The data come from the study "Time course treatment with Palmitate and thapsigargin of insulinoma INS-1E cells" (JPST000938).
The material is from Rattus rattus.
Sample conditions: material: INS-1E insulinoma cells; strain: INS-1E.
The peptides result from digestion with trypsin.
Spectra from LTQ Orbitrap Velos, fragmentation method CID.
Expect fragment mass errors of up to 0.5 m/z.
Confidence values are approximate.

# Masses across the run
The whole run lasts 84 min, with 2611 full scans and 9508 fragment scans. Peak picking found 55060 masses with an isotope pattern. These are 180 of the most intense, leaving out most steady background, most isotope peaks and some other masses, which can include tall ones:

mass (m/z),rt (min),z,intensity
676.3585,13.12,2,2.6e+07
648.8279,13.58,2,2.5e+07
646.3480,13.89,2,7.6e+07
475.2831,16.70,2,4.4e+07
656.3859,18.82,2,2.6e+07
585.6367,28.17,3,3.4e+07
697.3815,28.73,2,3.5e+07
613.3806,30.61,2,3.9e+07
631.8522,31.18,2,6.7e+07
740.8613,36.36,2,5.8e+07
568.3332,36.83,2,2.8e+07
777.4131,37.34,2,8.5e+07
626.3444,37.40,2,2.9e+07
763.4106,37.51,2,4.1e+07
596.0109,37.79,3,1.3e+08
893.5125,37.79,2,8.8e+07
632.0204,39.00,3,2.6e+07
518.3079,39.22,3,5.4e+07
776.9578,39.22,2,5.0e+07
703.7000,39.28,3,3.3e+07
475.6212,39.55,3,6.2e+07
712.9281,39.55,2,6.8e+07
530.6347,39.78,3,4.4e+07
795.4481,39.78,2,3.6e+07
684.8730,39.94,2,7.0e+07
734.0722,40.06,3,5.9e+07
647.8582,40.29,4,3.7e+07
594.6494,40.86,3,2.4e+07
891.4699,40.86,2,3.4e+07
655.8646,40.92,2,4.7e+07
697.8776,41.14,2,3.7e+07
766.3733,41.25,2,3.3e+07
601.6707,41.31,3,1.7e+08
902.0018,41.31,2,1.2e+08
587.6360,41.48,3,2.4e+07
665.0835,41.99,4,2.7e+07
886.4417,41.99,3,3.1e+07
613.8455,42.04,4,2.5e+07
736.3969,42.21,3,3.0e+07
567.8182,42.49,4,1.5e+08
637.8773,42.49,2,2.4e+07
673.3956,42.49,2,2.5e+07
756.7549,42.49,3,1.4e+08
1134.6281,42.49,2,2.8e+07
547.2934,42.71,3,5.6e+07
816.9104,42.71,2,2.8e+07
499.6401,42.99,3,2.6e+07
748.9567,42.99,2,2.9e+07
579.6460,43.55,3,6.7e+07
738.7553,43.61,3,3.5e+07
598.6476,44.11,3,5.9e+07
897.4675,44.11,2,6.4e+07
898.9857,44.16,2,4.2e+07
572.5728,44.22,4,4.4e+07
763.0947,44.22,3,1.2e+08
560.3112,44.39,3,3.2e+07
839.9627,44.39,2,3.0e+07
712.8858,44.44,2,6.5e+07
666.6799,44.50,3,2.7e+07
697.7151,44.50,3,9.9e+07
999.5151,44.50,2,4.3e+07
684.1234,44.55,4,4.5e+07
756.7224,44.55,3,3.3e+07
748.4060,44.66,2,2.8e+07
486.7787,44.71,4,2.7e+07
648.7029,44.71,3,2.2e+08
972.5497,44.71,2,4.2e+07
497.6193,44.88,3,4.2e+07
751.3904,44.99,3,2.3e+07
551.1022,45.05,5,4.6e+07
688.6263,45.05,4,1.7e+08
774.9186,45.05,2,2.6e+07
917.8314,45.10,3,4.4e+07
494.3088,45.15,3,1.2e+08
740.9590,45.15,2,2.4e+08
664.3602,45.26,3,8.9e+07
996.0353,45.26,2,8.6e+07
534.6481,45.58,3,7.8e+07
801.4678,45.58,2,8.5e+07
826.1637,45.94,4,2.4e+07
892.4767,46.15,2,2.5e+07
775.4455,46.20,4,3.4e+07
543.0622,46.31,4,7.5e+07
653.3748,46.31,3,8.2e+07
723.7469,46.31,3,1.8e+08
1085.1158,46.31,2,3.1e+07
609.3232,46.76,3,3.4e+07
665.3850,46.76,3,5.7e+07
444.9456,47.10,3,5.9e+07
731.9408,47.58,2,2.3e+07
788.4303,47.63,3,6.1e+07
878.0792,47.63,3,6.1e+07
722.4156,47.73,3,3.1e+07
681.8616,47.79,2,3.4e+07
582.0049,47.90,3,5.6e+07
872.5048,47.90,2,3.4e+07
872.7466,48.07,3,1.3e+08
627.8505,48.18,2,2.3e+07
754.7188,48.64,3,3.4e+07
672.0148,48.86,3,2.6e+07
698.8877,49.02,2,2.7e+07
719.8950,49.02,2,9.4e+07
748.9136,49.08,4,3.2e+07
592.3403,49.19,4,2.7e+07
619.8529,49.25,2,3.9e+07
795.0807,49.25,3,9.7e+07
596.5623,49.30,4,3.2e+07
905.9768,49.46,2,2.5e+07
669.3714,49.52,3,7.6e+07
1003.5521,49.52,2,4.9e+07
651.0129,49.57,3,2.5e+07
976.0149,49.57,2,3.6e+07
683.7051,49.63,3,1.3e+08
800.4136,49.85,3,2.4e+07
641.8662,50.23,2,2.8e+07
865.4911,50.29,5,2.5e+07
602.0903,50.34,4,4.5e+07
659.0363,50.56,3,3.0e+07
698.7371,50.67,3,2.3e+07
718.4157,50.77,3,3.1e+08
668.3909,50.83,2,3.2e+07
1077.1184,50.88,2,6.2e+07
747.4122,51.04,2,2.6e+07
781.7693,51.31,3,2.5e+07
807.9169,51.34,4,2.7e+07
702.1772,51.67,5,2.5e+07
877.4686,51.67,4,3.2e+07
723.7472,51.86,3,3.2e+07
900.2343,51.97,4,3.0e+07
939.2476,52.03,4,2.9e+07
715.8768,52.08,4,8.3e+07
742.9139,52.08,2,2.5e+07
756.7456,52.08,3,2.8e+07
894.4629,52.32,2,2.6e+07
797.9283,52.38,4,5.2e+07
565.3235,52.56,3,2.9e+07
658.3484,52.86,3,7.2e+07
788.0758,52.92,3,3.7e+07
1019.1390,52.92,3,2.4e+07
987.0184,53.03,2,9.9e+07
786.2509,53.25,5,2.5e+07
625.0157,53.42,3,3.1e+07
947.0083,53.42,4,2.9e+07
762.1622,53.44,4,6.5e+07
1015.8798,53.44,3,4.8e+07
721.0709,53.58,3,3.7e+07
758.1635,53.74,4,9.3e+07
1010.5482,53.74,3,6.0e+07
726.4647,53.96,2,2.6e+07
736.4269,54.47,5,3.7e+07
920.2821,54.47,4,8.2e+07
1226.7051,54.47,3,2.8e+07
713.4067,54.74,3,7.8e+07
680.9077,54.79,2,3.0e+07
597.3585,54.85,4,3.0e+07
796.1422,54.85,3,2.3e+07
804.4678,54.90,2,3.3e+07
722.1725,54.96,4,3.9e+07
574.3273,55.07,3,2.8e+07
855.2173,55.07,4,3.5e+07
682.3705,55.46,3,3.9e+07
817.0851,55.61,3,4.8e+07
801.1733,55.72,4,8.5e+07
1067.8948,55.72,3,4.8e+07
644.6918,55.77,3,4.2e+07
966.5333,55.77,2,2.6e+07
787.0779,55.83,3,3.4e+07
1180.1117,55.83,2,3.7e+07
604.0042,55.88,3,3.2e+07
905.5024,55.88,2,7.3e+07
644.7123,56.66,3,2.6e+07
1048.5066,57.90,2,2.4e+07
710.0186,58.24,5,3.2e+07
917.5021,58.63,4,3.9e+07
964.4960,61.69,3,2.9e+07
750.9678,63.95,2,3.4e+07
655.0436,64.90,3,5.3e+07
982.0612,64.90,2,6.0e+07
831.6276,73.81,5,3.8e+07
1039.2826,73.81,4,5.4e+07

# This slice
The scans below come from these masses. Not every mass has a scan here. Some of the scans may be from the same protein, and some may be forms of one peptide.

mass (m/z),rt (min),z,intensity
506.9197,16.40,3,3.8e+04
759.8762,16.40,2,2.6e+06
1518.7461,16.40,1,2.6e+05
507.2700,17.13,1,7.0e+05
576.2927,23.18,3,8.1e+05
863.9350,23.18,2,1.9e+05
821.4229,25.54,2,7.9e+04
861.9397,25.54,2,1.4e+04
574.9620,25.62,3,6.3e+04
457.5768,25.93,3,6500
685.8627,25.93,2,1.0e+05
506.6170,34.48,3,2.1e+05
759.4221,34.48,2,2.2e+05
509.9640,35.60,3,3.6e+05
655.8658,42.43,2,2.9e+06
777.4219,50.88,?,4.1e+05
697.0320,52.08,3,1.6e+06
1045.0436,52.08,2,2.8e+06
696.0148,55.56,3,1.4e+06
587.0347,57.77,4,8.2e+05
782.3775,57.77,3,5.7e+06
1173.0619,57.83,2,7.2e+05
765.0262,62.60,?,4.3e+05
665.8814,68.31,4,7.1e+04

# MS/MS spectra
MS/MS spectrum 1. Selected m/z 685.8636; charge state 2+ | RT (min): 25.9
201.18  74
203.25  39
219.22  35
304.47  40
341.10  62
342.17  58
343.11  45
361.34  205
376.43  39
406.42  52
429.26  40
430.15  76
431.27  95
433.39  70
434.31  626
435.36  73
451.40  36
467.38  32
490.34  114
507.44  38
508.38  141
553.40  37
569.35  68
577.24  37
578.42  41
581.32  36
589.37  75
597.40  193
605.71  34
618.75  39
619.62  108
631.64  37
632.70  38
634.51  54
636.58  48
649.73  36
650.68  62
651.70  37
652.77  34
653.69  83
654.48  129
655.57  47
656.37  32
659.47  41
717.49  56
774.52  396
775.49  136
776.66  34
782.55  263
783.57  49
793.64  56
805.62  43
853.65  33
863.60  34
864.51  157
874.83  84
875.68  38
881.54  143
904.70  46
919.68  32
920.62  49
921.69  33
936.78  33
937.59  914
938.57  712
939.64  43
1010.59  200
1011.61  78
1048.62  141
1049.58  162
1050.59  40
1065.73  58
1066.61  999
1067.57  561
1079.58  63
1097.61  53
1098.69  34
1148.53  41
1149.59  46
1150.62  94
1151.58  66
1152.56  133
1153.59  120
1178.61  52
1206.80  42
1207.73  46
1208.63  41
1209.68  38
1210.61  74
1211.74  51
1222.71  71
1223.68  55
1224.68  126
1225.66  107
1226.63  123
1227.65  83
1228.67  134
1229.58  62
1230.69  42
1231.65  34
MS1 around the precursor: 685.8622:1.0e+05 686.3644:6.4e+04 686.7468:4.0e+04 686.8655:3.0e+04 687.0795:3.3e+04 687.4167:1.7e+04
Sequence: (itraq8)-EYGQVESVR
Confidence: 99%
Competing matches: none close
Protein: RNA-binding protein 34 (Rbm34, Q5M9F1, Rattus norvegicus)
Interpreted peaks:
y3	361.34
a1	406.42
b1	434.31
b1 iso1	435.36
y4	490.34
a2	569.35
y5	589.37
b2	597.40
b3	654.48
b3 iso1	655.57
y6	717.49
y7	774.52
y7 iso1	775.49
b4	782.55
b4 iso1	783.57
b5-H2O	863.60
b5-NH3	864.51
b5	881.54
y8-NH3	920.62
y8-NH3 iso1	921.69
y8	937.59
b6	1010.59
b6 iso1	1011.61
b7-H2O	1079.58
b7	1097.61
b7 iso1	1098.69
b8-H2O	1178.61

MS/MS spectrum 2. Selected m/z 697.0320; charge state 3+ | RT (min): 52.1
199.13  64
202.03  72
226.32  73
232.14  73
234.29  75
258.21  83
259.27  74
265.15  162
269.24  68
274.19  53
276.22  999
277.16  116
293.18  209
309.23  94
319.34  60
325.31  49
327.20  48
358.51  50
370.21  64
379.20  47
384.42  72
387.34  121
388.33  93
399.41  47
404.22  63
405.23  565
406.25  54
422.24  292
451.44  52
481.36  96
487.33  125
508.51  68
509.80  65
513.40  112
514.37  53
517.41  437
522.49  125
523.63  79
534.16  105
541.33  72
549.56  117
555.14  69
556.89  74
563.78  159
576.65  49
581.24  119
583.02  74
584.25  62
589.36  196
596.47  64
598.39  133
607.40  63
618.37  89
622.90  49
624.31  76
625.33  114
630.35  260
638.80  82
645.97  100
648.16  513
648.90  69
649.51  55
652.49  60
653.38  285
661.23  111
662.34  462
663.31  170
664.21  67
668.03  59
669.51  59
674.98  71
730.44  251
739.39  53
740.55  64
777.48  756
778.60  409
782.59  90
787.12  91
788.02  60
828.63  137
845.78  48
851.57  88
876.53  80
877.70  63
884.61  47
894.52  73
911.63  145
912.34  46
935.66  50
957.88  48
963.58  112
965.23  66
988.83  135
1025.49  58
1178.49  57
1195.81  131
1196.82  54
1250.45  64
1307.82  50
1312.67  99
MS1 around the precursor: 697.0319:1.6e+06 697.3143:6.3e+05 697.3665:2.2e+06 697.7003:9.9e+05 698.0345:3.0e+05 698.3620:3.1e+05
Sequence: (itraq8)-YTNVENTSVFLENVR
Confidence: 99%
Competing matches: none close
Protein: Calcium uptake protein 3, mitochondrial (Micu3, A0A8I6A2H6, Rattus norvegicus)
Interpreted peaks:
y2	274.19
y4	517.41
a2	541.33
b7++	563.78
b8-H2O++	598.39
b8++	607.40
y5	630.35
b9-H2O++	648.16
b10++	730.44
y6	777.48
y6 iso1	778.60
b4	782.59
b11++	787.12
b12++	851.57
y7	876.53
b5-NH3	894.52
b5	911.63
y8	963.58
b6	1025.49
y11	1307.82
b9	1312.67

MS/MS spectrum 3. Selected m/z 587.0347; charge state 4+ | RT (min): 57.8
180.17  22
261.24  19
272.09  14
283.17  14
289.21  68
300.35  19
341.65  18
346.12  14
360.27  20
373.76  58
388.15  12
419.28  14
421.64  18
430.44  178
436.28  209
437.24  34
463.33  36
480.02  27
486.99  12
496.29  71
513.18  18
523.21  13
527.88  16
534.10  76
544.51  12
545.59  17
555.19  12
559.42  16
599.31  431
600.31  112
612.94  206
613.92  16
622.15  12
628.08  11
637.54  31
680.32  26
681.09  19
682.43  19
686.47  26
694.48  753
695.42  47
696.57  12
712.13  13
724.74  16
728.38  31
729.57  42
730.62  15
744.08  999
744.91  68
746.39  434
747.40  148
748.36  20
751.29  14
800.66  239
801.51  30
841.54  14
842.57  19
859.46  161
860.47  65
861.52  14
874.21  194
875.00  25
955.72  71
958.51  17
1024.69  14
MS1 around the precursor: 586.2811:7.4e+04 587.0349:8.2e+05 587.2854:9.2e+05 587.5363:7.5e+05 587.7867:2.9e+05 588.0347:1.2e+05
Sequence: (itraq8)-RDDM(ox)ESLGYVLM(ox)YFNR
Confidence: 99%
Competing matches: none close
Protein: Casein kinase I isoform alpha (Csnk1a1, P97633, Rattus norvegicus)
Interpreted peaks:
y2	289.21
y5++	373.76
y6++	430.44
y3	436.28
y3 iso1	437.24
y7++	480.02
y4	599.31
y4 iso1	600.31
b8++	612.94
b9++	694.48
y5-H2O	728.38
b10++	744.08
y5	746.39
y5 iso1	747.40
b11++	800.66
y6	859.46
y6 iso1	860.47
b12++	874.21
b13++	955.72

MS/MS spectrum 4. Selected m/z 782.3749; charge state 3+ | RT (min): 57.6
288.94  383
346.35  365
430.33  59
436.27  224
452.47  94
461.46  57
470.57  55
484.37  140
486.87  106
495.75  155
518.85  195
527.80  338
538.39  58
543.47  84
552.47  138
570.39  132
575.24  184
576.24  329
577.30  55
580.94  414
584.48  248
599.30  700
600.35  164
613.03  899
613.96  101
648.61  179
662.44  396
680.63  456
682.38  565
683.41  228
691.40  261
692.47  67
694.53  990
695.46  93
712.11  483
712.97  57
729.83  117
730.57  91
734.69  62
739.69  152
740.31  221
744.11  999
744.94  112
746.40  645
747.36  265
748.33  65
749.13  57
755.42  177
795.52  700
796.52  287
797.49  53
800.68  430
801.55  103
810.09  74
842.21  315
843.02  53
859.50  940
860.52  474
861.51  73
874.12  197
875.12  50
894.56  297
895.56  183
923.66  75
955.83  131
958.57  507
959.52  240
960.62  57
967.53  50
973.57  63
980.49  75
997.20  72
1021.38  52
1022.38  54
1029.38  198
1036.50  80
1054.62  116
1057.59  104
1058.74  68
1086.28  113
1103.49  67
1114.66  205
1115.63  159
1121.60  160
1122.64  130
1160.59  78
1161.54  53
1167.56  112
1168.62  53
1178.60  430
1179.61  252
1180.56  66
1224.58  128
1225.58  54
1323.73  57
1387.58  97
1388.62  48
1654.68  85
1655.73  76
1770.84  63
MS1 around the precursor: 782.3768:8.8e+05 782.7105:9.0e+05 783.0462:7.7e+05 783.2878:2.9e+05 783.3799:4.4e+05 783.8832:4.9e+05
Same neutral mass as scan 3, in a different charge state and at about the same time. The peaks in common include that scan's b11++, b12++, b13++, y3, y4, y5, y6 and y6++.
Sequence: (itraq8)-RDDM(ox)ESLGYVLM(ox)YFNR
Confidence: 99%
Competing matches: none close
Protein: Casein kinase I isoform alpha (Csnk1a1, P97633, Rattus norvegicus)
Interpreted peaks:
b2++	288.94
b3++	346.35
y6++	430.33
y3	436.27
b1	461.46
b5++	484.37
b6++	527.80
b2	576.24
b2 iso1	577.30
b7++	584.48
y4	599.30
y4 iso1	600.35
b8++	613.03
b3	691.40
b3 iso1	692.47
b9++	694.53
b10++	744.11
y5	746.40
y5 iso1	747.36
b11++	800.68
y6	859.50
y6 iso1	860.52
b12++	874.12
b13++	955.83
y7	958.57
y7 iso1	959.52
b5	967.53
b14++	1029.38
b6-H2O	1036.50
b6	1054.62
b15++	1086.28
y8	1121.60
y8 iso1	1122.64
b7	1167.56
b7 iso1	1168.62
y9	1178.60
y9 iso1	1179.61
b8	1224.58
b8 iso1	1225.58
b9	1387.58
b9 iso1	1388.62
y13	1654.68
y13 iso1	1655.73

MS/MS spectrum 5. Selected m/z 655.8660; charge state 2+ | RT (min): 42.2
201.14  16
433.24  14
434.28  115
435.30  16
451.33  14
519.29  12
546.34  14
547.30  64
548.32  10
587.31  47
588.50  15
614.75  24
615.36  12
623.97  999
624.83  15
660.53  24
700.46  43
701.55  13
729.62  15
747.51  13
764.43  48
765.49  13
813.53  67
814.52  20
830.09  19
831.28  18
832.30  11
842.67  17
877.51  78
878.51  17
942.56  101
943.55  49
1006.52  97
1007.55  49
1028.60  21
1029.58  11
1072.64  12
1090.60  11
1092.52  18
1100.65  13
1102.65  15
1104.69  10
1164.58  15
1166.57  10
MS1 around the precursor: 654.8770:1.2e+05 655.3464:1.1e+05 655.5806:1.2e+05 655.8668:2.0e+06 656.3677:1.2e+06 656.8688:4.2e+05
Sequence: (itraq8)-EIISLM(ox)ER
Confidence: 99%
Competing matches: none close
Protein: Receptor-interacting serine/threonine-protein kinase 1 (Ripk1, A6J7H3, Rattus norvegicus)
Interpreted peaks:
b1	434.28
b1 iso1	435.30
b3	660.53
y6	764.43
y6 iso1	765.49
y7	877.51
y7 iso1	878.51
b6	1007.55

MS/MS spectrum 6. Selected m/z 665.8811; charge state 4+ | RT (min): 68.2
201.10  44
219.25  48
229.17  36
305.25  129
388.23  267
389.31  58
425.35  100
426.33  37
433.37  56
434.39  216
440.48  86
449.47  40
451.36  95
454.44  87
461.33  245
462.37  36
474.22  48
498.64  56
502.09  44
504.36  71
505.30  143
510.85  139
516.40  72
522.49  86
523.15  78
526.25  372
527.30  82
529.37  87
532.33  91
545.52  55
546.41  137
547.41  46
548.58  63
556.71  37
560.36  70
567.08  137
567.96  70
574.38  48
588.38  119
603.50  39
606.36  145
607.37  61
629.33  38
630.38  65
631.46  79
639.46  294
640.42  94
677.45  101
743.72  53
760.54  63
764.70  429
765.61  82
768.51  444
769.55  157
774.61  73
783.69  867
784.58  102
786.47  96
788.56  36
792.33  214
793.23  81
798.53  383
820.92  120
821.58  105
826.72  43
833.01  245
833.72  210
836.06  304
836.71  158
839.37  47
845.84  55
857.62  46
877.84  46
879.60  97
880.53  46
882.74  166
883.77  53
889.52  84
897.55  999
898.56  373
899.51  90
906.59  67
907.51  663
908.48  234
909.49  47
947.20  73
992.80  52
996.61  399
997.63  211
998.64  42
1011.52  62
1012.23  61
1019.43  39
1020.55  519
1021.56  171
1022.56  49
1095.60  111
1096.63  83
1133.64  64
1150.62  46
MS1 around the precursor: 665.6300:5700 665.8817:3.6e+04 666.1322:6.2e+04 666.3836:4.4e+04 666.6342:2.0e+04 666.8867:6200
Sequence: (itraq8)-EATADDLIK(itraq8)VVEELTRIH
Confidence: 99%
Competing matches: none close
Protein: DNA damage-binding protein 1 (Ddb1, Q9ESW0, Rattus norvegicus)
Interpreted peaks:
y3	425.35
y3 iso1	426.33
b1	434.39
b6++	454.44
b2	505.30
y4	526.25
y4 iso1	527.30
y9++	548.58
b3-H2O	588.38
b3	606.36
b3 iso1	607.37
y5	639.46
y5 iso1	640.42
b4	677.45
y10++	764.70
y6	768.51
y6 iso1	769.55
b9++	783.69
b5 or b16-H2O+++	792.33
b16+++	798.53
y11++	820.92
b10++	833.01
b17+++	836.06
y12++	877.84
b11++	882.74
b6-H2O	889.52
y7	897.55
y7 iso1	898.56
b6	907.51
b6 iso1	908.48
b12++	947.20
y14++	992.80
y8	996.61
y8 iso1	997.63
b7	1020.55
b7 iso1	1021.56
y9	1095.60
y9 iso1	1096.63
b8	1133.64

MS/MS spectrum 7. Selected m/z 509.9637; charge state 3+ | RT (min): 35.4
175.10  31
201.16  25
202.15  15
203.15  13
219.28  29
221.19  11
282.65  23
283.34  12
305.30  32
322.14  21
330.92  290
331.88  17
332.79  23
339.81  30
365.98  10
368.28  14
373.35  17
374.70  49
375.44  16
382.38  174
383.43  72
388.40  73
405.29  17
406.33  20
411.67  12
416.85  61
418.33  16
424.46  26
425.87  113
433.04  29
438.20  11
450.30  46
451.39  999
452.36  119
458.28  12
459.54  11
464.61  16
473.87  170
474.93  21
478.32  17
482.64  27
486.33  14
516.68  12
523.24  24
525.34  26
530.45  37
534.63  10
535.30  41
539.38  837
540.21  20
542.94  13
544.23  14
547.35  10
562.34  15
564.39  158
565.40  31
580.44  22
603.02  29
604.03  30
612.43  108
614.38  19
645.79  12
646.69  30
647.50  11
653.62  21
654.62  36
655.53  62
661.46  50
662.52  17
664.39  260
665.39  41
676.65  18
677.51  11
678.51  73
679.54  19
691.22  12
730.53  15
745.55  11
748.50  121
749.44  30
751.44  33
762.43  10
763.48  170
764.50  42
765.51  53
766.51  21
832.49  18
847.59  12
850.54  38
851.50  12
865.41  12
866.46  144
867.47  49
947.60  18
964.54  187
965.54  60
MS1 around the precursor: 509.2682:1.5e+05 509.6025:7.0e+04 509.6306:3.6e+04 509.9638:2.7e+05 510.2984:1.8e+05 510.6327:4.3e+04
Sequence: (itraq8)-TEEVSNLK(itraq8)
Confidence: 99%
Competing matches: none close
Protein: La ribonucleoprotein 1, translational regulator (Larp1, A0A8I6GJC3, Rattus norvegicus)
Interpreted peaks:
y3++	339.81
b4++	382.38
b1	406.33
b5++	425.87
y5++	433.04
y1	451.39
y1 iso1	452.36
b6-H2O++	473.87
b2	535.30
b7++	539.38
y2	564.39
y2 iso1	565.40
y3-NH3	661.46
y3-NH3 iso1	662.52
b3	664.39
b3 iso1	665.39
y3	678.51
y3 iso1	679.54
y4-NH3	748.50
y4-NH3 iso1	749.44
b4	763.48
b4 iso1	764.50
y4	765.51
y4 iso1	766.51
b5	850.54
b5 iso1	851.50
b6	964.54
b6 iso1	965.54

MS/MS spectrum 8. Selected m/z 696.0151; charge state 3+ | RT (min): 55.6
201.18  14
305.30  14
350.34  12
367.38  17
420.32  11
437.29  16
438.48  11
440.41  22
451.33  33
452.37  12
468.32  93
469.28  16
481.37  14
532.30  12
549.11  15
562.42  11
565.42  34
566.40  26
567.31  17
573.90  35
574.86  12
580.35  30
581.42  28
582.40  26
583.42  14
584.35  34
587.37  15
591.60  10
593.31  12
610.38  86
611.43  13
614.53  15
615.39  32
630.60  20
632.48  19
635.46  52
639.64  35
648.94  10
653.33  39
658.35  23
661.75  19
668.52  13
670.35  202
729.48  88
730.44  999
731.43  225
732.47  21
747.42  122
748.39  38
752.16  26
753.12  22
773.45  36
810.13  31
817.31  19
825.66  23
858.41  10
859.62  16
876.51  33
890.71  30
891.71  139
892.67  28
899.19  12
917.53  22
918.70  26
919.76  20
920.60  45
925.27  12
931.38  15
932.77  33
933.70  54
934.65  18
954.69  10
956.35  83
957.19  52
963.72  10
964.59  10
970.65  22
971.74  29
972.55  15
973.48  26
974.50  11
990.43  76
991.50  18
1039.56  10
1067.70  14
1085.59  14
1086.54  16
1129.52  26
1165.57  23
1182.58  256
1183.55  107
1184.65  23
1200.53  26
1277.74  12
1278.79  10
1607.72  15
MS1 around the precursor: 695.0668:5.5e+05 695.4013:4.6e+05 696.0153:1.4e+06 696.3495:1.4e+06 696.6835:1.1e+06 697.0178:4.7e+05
Sequence: (itraq8)-YFDPLRNEYFFDR
Confidence: 99%
Competing matches: none close
Protein: Potassium voltage-gated channel subfamily A member 1 (Kcna1, P10499, Rattus norvegicus) (or a close relative)
Interpreted peaks:
a1	440.41
b1	468.32
b1 iso1	469.28
y8++	573.90
y4	584.35
b2	615.39
y9++	630.60
y5-H2O	729.48
b3	730.44
b3 iso1	731.43
y5	747.42
y5 iso1	748.39
b9++	752.16
y12++	810.13
b10++	825.66
y6	876.51
b12++	956.35
y7-NH3	973.48
y7-NH3 iso1	974.50
y7	990.43
y7 iso1	991.50
y8-NH3	1129.52

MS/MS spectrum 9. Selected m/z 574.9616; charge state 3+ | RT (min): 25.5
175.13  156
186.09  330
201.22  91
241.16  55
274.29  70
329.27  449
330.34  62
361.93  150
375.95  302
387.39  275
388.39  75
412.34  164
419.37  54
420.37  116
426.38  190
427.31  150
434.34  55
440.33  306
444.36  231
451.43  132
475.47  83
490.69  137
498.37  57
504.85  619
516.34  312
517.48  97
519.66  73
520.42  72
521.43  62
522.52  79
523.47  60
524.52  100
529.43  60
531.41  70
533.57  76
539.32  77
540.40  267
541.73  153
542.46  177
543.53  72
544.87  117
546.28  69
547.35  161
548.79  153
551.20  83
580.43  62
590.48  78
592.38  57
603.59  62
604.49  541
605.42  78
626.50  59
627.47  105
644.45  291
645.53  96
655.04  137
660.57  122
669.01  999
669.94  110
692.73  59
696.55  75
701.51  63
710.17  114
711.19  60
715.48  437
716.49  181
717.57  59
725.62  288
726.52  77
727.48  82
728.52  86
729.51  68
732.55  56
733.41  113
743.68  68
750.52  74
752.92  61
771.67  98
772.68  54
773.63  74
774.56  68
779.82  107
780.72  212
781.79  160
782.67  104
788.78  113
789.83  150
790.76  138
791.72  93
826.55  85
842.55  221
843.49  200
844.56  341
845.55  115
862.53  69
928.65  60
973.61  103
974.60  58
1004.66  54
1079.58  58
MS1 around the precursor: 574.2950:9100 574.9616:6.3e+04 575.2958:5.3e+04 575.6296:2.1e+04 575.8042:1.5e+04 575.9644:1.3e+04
Sequence: (itraq8)-RC(cam)EEEAQEIVR
Confidence: 99%
Competing matches: none close
Protein: Lin-9 DREAM MuvB core complex component (Lin9, M0R885, Rattus norvegicus)
Interpreted peaks:
y1	175.13
y2	274.29
b3++	375.95
y3	387.39
y3 iso1	388.39
b4++	440.33
y4-H2O	498.37
b5++	504.85
y4	516.34
y4 iso1	517.48
b6++	540.40
b7++	604.49
y5	644.45
y5 iso1	645.53
b8++	669.01
y6	715.48
y6 iso1	716.49
b9++	725.62
b3-NH3	733.41
b3	750.52
y7-H2O	826.55
y7	844.56
y7 iso1	845.55
b4-NH3	862.53
y8	973.61
y8 iso1	974.60
b6	1079.58

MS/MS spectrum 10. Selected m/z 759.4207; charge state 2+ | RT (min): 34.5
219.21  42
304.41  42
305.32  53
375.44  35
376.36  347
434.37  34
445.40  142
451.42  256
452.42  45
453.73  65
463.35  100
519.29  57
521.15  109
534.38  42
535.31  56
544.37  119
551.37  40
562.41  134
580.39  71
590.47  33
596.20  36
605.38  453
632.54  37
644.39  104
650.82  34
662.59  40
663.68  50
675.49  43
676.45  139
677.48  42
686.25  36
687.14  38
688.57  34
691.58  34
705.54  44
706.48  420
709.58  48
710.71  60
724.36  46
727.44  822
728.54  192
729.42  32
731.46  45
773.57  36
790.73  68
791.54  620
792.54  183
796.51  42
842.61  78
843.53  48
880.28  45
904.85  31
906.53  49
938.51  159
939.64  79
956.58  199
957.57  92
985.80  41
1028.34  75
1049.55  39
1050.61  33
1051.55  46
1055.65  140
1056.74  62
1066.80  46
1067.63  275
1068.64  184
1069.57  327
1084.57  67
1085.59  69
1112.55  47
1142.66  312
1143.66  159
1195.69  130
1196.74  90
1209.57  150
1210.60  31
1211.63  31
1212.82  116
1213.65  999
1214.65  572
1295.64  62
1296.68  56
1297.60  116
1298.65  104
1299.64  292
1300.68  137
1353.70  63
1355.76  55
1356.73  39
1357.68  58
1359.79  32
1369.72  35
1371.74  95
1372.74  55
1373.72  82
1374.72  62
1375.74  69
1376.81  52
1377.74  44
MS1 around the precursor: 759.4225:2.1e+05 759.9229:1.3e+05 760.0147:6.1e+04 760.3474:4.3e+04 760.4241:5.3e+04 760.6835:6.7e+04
Sequence: (itraq8)-ASVNDFEK(itraq8)
Confidence: 99%
Competing matches: none close
Protein: Transcription termination factor 3, mitochondrial (Mterf3, Q6P6Q6, Rattus norvegicus)
Interpreted peaks:
b1	376.36
y1-NH3	434.37
b2-H2O	445.40
y1	451.42
y1 iso1	452.42
b2	463.35
a3	534.38
b3-H2O	544.37
b3	562.41
y2	580.39
b4	676.45
b4 iso1	677.48
y3-H2O	709.58
y3	727.44
y3 iso1	728.54
b5-H2O	773.57
b5	791.54
b5 iso1	792.54
y4	842.61
y4 iso1	843.53
b6	938.51
y5	956.58
y5 iso1	957.57
b7-H2O	1049.55
y6	1055.65
y6 iso1	1056.74
b7	1067.63
b7 iso1	1068.64
y7	1142.66
y7 iso1	1143.66

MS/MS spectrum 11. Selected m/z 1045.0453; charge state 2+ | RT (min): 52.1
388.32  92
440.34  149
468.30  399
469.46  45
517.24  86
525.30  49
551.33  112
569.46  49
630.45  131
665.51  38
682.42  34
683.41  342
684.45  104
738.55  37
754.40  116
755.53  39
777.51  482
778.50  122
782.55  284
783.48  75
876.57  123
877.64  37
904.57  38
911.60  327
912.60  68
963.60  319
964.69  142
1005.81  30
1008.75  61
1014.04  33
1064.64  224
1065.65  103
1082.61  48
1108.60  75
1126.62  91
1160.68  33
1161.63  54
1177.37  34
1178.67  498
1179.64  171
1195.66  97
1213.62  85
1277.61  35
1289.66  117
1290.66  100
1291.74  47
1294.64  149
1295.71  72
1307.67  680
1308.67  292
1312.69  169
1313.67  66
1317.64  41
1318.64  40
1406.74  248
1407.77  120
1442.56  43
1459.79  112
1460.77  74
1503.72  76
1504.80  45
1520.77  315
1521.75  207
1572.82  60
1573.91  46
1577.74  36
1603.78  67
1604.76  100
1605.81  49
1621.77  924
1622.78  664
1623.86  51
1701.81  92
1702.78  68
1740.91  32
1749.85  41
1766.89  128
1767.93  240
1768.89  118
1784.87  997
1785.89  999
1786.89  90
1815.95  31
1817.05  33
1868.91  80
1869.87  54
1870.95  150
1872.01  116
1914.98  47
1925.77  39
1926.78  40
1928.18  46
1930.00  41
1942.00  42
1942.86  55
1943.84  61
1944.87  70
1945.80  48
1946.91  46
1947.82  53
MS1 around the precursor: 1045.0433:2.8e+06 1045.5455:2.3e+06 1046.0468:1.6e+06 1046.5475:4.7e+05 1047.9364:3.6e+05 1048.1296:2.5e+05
The same neutral mass as scan 2, in a different charge state and at about the same time. The peaks in common include scan 2's b5, b9, y4, y5, y6, y7, y8 and y11.
Sequence: (itraq8)-YTNVENTSVFLENVR
Confidence: 99%
Competing matches: none close
Protein: Calcium uptake protein 3, mitochondrial (Micu3, A0A8I6A2H6, Rattus norvegicus)
Interpreted peaks:
y3	388.32
a1	440.34
b1	468.30
b1 iso1	469.46
y4	517.24
b2-H2O	551.33
b2	569.46
y5	630.45
b3-H2O	665.51
b3	683.41
b3 iso1	684.45
a4	754.40
y6	777.51
y6 iso1	778.50
b4	782.55
b4 iso1	783.48
y7	876.57
y7 iso1	877.64
b5	911.60
b5 iso1	912.60
y8	963.60
y8 iso1	964.69
y9	1064.64
y9 iso1	1065.65
b7-H2O	1108.60
b7	1126.62
y10-H2O	1160.68
y10-NH3	1161.63
y10	1178.67
y10 iso1	1179.64
b8-H2O	1195.66
b8	1213.62
y11-H2O	1289.66
b9-H2O	1294.64
y11	1307.67
y11 iso1	1308.67
b9	1312.69
b9 iso1	1313.67
y12	1406.74
y12 iso1	1407.77
b10	1459.79
b10 iso1	1460.77
y13-NH3	1503.72
y13-NH3 iso1	1504.80
y13	1520.77
y13 iso1	1521.75
b11	1572.82
b11 iso1	1573.91
y14-H2O	1603.78
y14-NH3	1604.76
y14-NH3 iso1	1605.81
y14	1621.77
y14 iso1	1622.78
b12	1701.81
b12 iso1	1702.78
b13	1815.95
b13 iso1	1817.05
b14	1914.98

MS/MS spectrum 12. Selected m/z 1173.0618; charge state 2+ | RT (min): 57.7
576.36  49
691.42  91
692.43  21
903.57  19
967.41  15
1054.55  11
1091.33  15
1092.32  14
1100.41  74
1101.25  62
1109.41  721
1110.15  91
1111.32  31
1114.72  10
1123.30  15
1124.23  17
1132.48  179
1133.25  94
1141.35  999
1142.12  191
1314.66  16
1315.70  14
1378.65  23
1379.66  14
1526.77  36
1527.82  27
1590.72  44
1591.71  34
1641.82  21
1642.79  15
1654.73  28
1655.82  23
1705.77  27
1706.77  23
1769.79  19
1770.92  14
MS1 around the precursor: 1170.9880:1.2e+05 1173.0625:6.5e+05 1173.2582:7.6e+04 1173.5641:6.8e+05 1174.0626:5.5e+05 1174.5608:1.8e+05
Same neutral mass as scan 4, at another charge and at about the same time. The peaks in common include scan 4's b2, b3, b5 and y13.
Sequence: (itraq8)-RDDM(ox)ESLGYVLM(ox)YFNR
Confidence: 90%
Competing matches: none close
Protein: Casein kinase I isoform alpha (Csnk1a1, P97633, Rattus norvegicus)
Interpreted peaks:
b2	576.36
b3	691.42
b3 iso1	692.43
b5	967.41
y11	1378.65
y11 iso1	1379.66
y13	1654.73
y13 iso1	1655.82

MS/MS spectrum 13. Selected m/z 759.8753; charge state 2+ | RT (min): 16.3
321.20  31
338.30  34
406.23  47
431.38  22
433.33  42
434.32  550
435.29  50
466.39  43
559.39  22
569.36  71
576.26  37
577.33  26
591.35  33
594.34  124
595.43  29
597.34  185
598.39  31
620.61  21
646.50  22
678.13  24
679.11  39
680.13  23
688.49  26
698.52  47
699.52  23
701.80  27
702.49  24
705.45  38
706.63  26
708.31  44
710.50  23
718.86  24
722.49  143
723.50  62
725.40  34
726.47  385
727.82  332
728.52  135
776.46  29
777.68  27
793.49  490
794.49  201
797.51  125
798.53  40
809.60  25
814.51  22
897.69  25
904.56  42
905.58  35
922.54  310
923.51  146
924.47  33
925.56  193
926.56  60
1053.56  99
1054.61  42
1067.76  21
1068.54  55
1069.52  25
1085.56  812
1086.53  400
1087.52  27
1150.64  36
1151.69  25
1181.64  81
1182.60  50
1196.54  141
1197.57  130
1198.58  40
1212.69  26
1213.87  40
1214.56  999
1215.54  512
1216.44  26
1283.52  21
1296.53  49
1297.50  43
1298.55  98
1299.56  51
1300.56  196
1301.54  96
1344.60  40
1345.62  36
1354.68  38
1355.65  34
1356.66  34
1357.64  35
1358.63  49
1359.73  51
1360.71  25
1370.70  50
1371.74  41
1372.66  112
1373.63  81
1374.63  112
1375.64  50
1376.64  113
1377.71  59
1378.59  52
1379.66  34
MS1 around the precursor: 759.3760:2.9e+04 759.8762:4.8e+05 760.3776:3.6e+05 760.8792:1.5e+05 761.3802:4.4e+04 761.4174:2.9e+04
Sequence: (itraq8)-EYEAQQQYR
Confidence: 99%
Competing matches: none close
Protein: ATP-binding cassette sub-family F member 3 (Abcf3, Q66H39, Rattus norvegicus)
Interpreted peaks:
y2-NH3	321.20
y2	338.30
b1	434.32
b1 iso1	435.29
y3	466.39
a2	569.36
y4	594.34
y4 iso1	595.43
b2	597.34
b2 iso1	598.39
a3	698.52
y5-NH3	705.45
y5	722.49
y5 iso1	723.50
b3	726.47
y6-NH3	776.46
y6	793.49
y6 iso1	794.49
b4	797.51
b4 iso1	798.53
y7-H2O	904.56
y7	922.54
y7 iso1	923.51
b5	925.56
b5 iso1	926.56
b6	1053.56
b6 iso1	1054.61
y8-NH3	1068.54
y8-NH3 iso1	1069.52
y8	1085.56
y8 iso1	1086.53
b7	1181.64
b7 iso1	1182.60

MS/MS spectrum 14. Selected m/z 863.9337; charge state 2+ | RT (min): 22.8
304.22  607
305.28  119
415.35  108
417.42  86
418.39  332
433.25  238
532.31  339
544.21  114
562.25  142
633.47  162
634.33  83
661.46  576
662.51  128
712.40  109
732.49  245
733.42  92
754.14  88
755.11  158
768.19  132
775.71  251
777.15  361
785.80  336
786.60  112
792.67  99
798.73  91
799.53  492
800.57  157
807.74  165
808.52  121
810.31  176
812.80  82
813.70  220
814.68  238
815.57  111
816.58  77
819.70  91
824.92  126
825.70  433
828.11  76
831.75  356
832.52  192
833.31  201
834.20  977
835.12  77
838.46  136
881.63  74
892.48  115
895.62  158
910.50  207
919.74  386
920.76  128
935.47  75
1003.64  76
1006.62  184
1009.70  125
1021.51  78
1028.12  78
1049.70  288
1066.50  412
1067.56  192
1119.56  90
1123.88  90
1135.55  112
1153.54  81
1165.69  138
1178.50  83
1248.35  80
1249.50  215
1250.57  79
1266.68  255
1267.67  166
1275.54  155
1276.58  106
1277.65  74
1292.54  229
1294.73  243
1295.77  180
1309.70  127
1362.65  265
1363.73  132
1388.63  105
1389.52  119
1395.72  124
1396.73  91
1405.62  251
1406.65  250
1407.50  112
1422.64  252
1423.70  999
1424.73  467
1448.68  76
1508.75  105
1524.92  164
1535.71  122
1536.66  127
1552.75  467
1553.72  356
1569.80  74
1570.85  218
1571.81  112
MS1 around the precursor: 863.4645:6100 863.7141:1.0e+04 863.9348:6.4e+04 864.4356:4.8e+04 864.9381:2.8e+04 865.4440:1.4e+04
Sequence: (itraq8)-LNEAYNREEER
Confidence: 99%
Competing matches: none close
Protein: Receptor-interacting serine/threonine-protein kinase 1 (Ripk1, A6J7H3, Rattus norvegicus)
Interpreted peaks:
y2	304.22
b1	418.39
y3	433.25
b2	532.31
y4	562.25
a3	633.47
b3	661.46
b3 iso1	662.51
b4	732.49
b4 iso1	733.42
b10++	777.15
b5	895.62
b6	1009.70
y8	1066.50
y8 iso1	1067.56
b7	1165.69
a8	1266.68
b8	1294.73
b8 iso1	1295.77
y10	1309.70
a9	1395.72
b9	1423.70
b9 iso1	1424.73
b10-NH3	1535.71
b10-NH3 iso1	1536.66
b10	1552.75
b10 iso1	1553.72

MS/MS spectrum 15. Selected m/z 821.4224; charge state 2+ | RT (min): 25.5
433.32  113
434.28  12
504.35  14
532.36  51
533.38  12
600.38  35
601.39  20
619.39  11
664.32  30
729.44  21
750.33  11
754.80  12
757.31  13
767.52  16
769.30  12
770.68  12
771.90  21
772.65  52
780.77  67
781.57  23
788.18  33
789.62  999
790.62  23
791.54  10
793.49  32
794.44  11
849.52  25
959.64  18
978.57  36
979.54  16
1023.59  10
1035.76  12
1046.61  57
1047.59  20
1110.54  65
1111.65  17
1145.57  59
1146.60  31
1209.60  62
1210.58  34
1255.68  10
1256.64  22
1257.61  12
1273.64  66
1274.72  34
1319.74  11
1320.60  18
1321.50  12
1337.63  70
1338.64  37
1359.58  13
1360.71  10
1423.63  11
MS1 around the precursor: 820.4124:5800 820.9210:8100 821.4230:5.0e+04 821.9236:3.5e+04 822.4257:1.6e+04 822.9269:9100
Sequence: (itraq8)-QVSTEEGM(ox)TLAR
Confidence: 90%
Competing matches: none close
Protein: GTP-binding protein Rit2 (Rit2, Q5BJQ5, Rattus norvegicus)
Interpreted peaks:
b1	433.32
b1 iso1	434.28
b2	532.36
b2 iso1	533.38
y6	664.32
y7	793.49
y7 iso1	794.44
b5	849.52
b6	978.57
b6 iso1	979.54
y10	1110.54
y10 iso1	1111.65
y11	1209.60
y11 iso1	1210.58

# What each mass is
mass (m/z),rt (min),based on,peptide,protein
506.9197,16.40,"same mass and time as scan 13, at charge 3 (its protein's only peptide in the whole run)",(itraq8)-EYEAQQQYR,Abcf3 (rests on one peptide)
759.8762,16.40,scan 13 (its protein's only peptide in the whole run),(itraq8)-EYEAQQQYR,Abcf3 (rests on one peptide)
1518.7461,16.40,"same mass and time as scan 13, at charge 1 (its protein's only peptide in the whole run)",(itraq8)-EYEAQQQYR,Abcf3 (rests on one peptide)
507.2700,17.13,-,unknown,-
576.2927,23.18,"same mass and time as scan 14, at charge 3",(itraq8)-LNEAYNREEER,Ripk1
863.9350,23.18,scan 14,(itraq8)-LNEAYNREEER,Ripk1
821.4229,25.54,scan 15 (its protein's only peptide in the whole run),(itraq8)-QVSTEEGM(ox)TLAR,Rit2 (rests on one peptide)
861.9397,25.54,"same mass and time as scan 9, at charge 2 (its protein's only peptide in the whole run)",(itraq8)-RC(cam)EEEAQEIVR,Lin9 (rests on one peptide)
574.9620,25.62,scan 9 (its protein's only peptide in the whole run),(itraq8)-RC(cam)EEEAQEIVR,Lin9 (rests on one peptide)
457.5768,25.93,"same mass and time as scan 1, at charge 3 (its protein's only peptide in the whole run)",(itraq8)-EYGQVESVR,Rbm34 (rests on one peptide)
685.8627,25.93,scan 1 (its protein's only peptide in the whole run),(itraq8)-EYGQVESVR,Rbm34 (rests on one peptide)
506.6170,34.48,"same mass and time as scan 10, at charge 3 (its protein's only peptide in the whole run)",(itraq8)-ASVNDFEK(itraq8),Mterf3 (rests on one peptide)
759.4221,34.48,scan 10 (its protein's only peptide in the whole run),(itraq8)-ASVNDFEK(itraq8),Mterf3 (rests on one peptide)
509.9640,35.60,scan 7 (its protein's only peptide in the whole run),(itraq8)-TEEVSNLK(itraq8),Larp1 (rests on one peptide)
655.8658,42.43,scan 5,(itraq8)-EIISLM(ox)ER,Ripk1
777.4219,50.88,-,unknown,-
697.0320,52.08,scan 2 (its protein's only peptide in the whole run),(itraq8)-YTNVENTSVFLENVR,Micu3 (rests on one peptide)
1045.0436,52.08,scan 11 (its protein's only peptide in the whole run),(itraq8)-YTNVENTSVFLENVR,Micu3 (rests on one peptide)
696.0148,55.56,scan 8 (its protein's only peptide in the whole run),(itraq8)-YFDPLRNEYFFDR,Kcna1 (or a close relative) (rests on one peptide)
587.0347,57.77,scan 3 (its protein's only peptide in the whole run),(itraq8)-RDDM(ox)ESLGYVLM(ox)YFNR,Csnk1a1 (rests on one peptide)
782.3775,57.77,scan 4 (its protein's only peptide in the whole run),(itraq8)-RDDM(ox)ESLGYVLM(ox)YFNR,Csnk1a1 (rests on one peptide)
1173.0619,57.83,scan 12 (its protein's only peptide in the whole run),(itraq8)-RDDM(ox)ESLGYVLM(ox)YFNR,Csnk1a1 (rests on one peptide)
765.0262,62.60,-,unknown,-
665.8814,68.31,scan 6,(itraq8)-EATADDLIK(itraq8)VVEELTRIH,Ddb1

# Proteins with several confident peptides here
- Scans 5 and 14: 2 peptides of Receptor-interacting serine/threonine-protein kinase 1 (Ripk1, A6J7H3, Rattus norvegicus). These scans cover residues 259-266 and 399-409 of its 658 residues.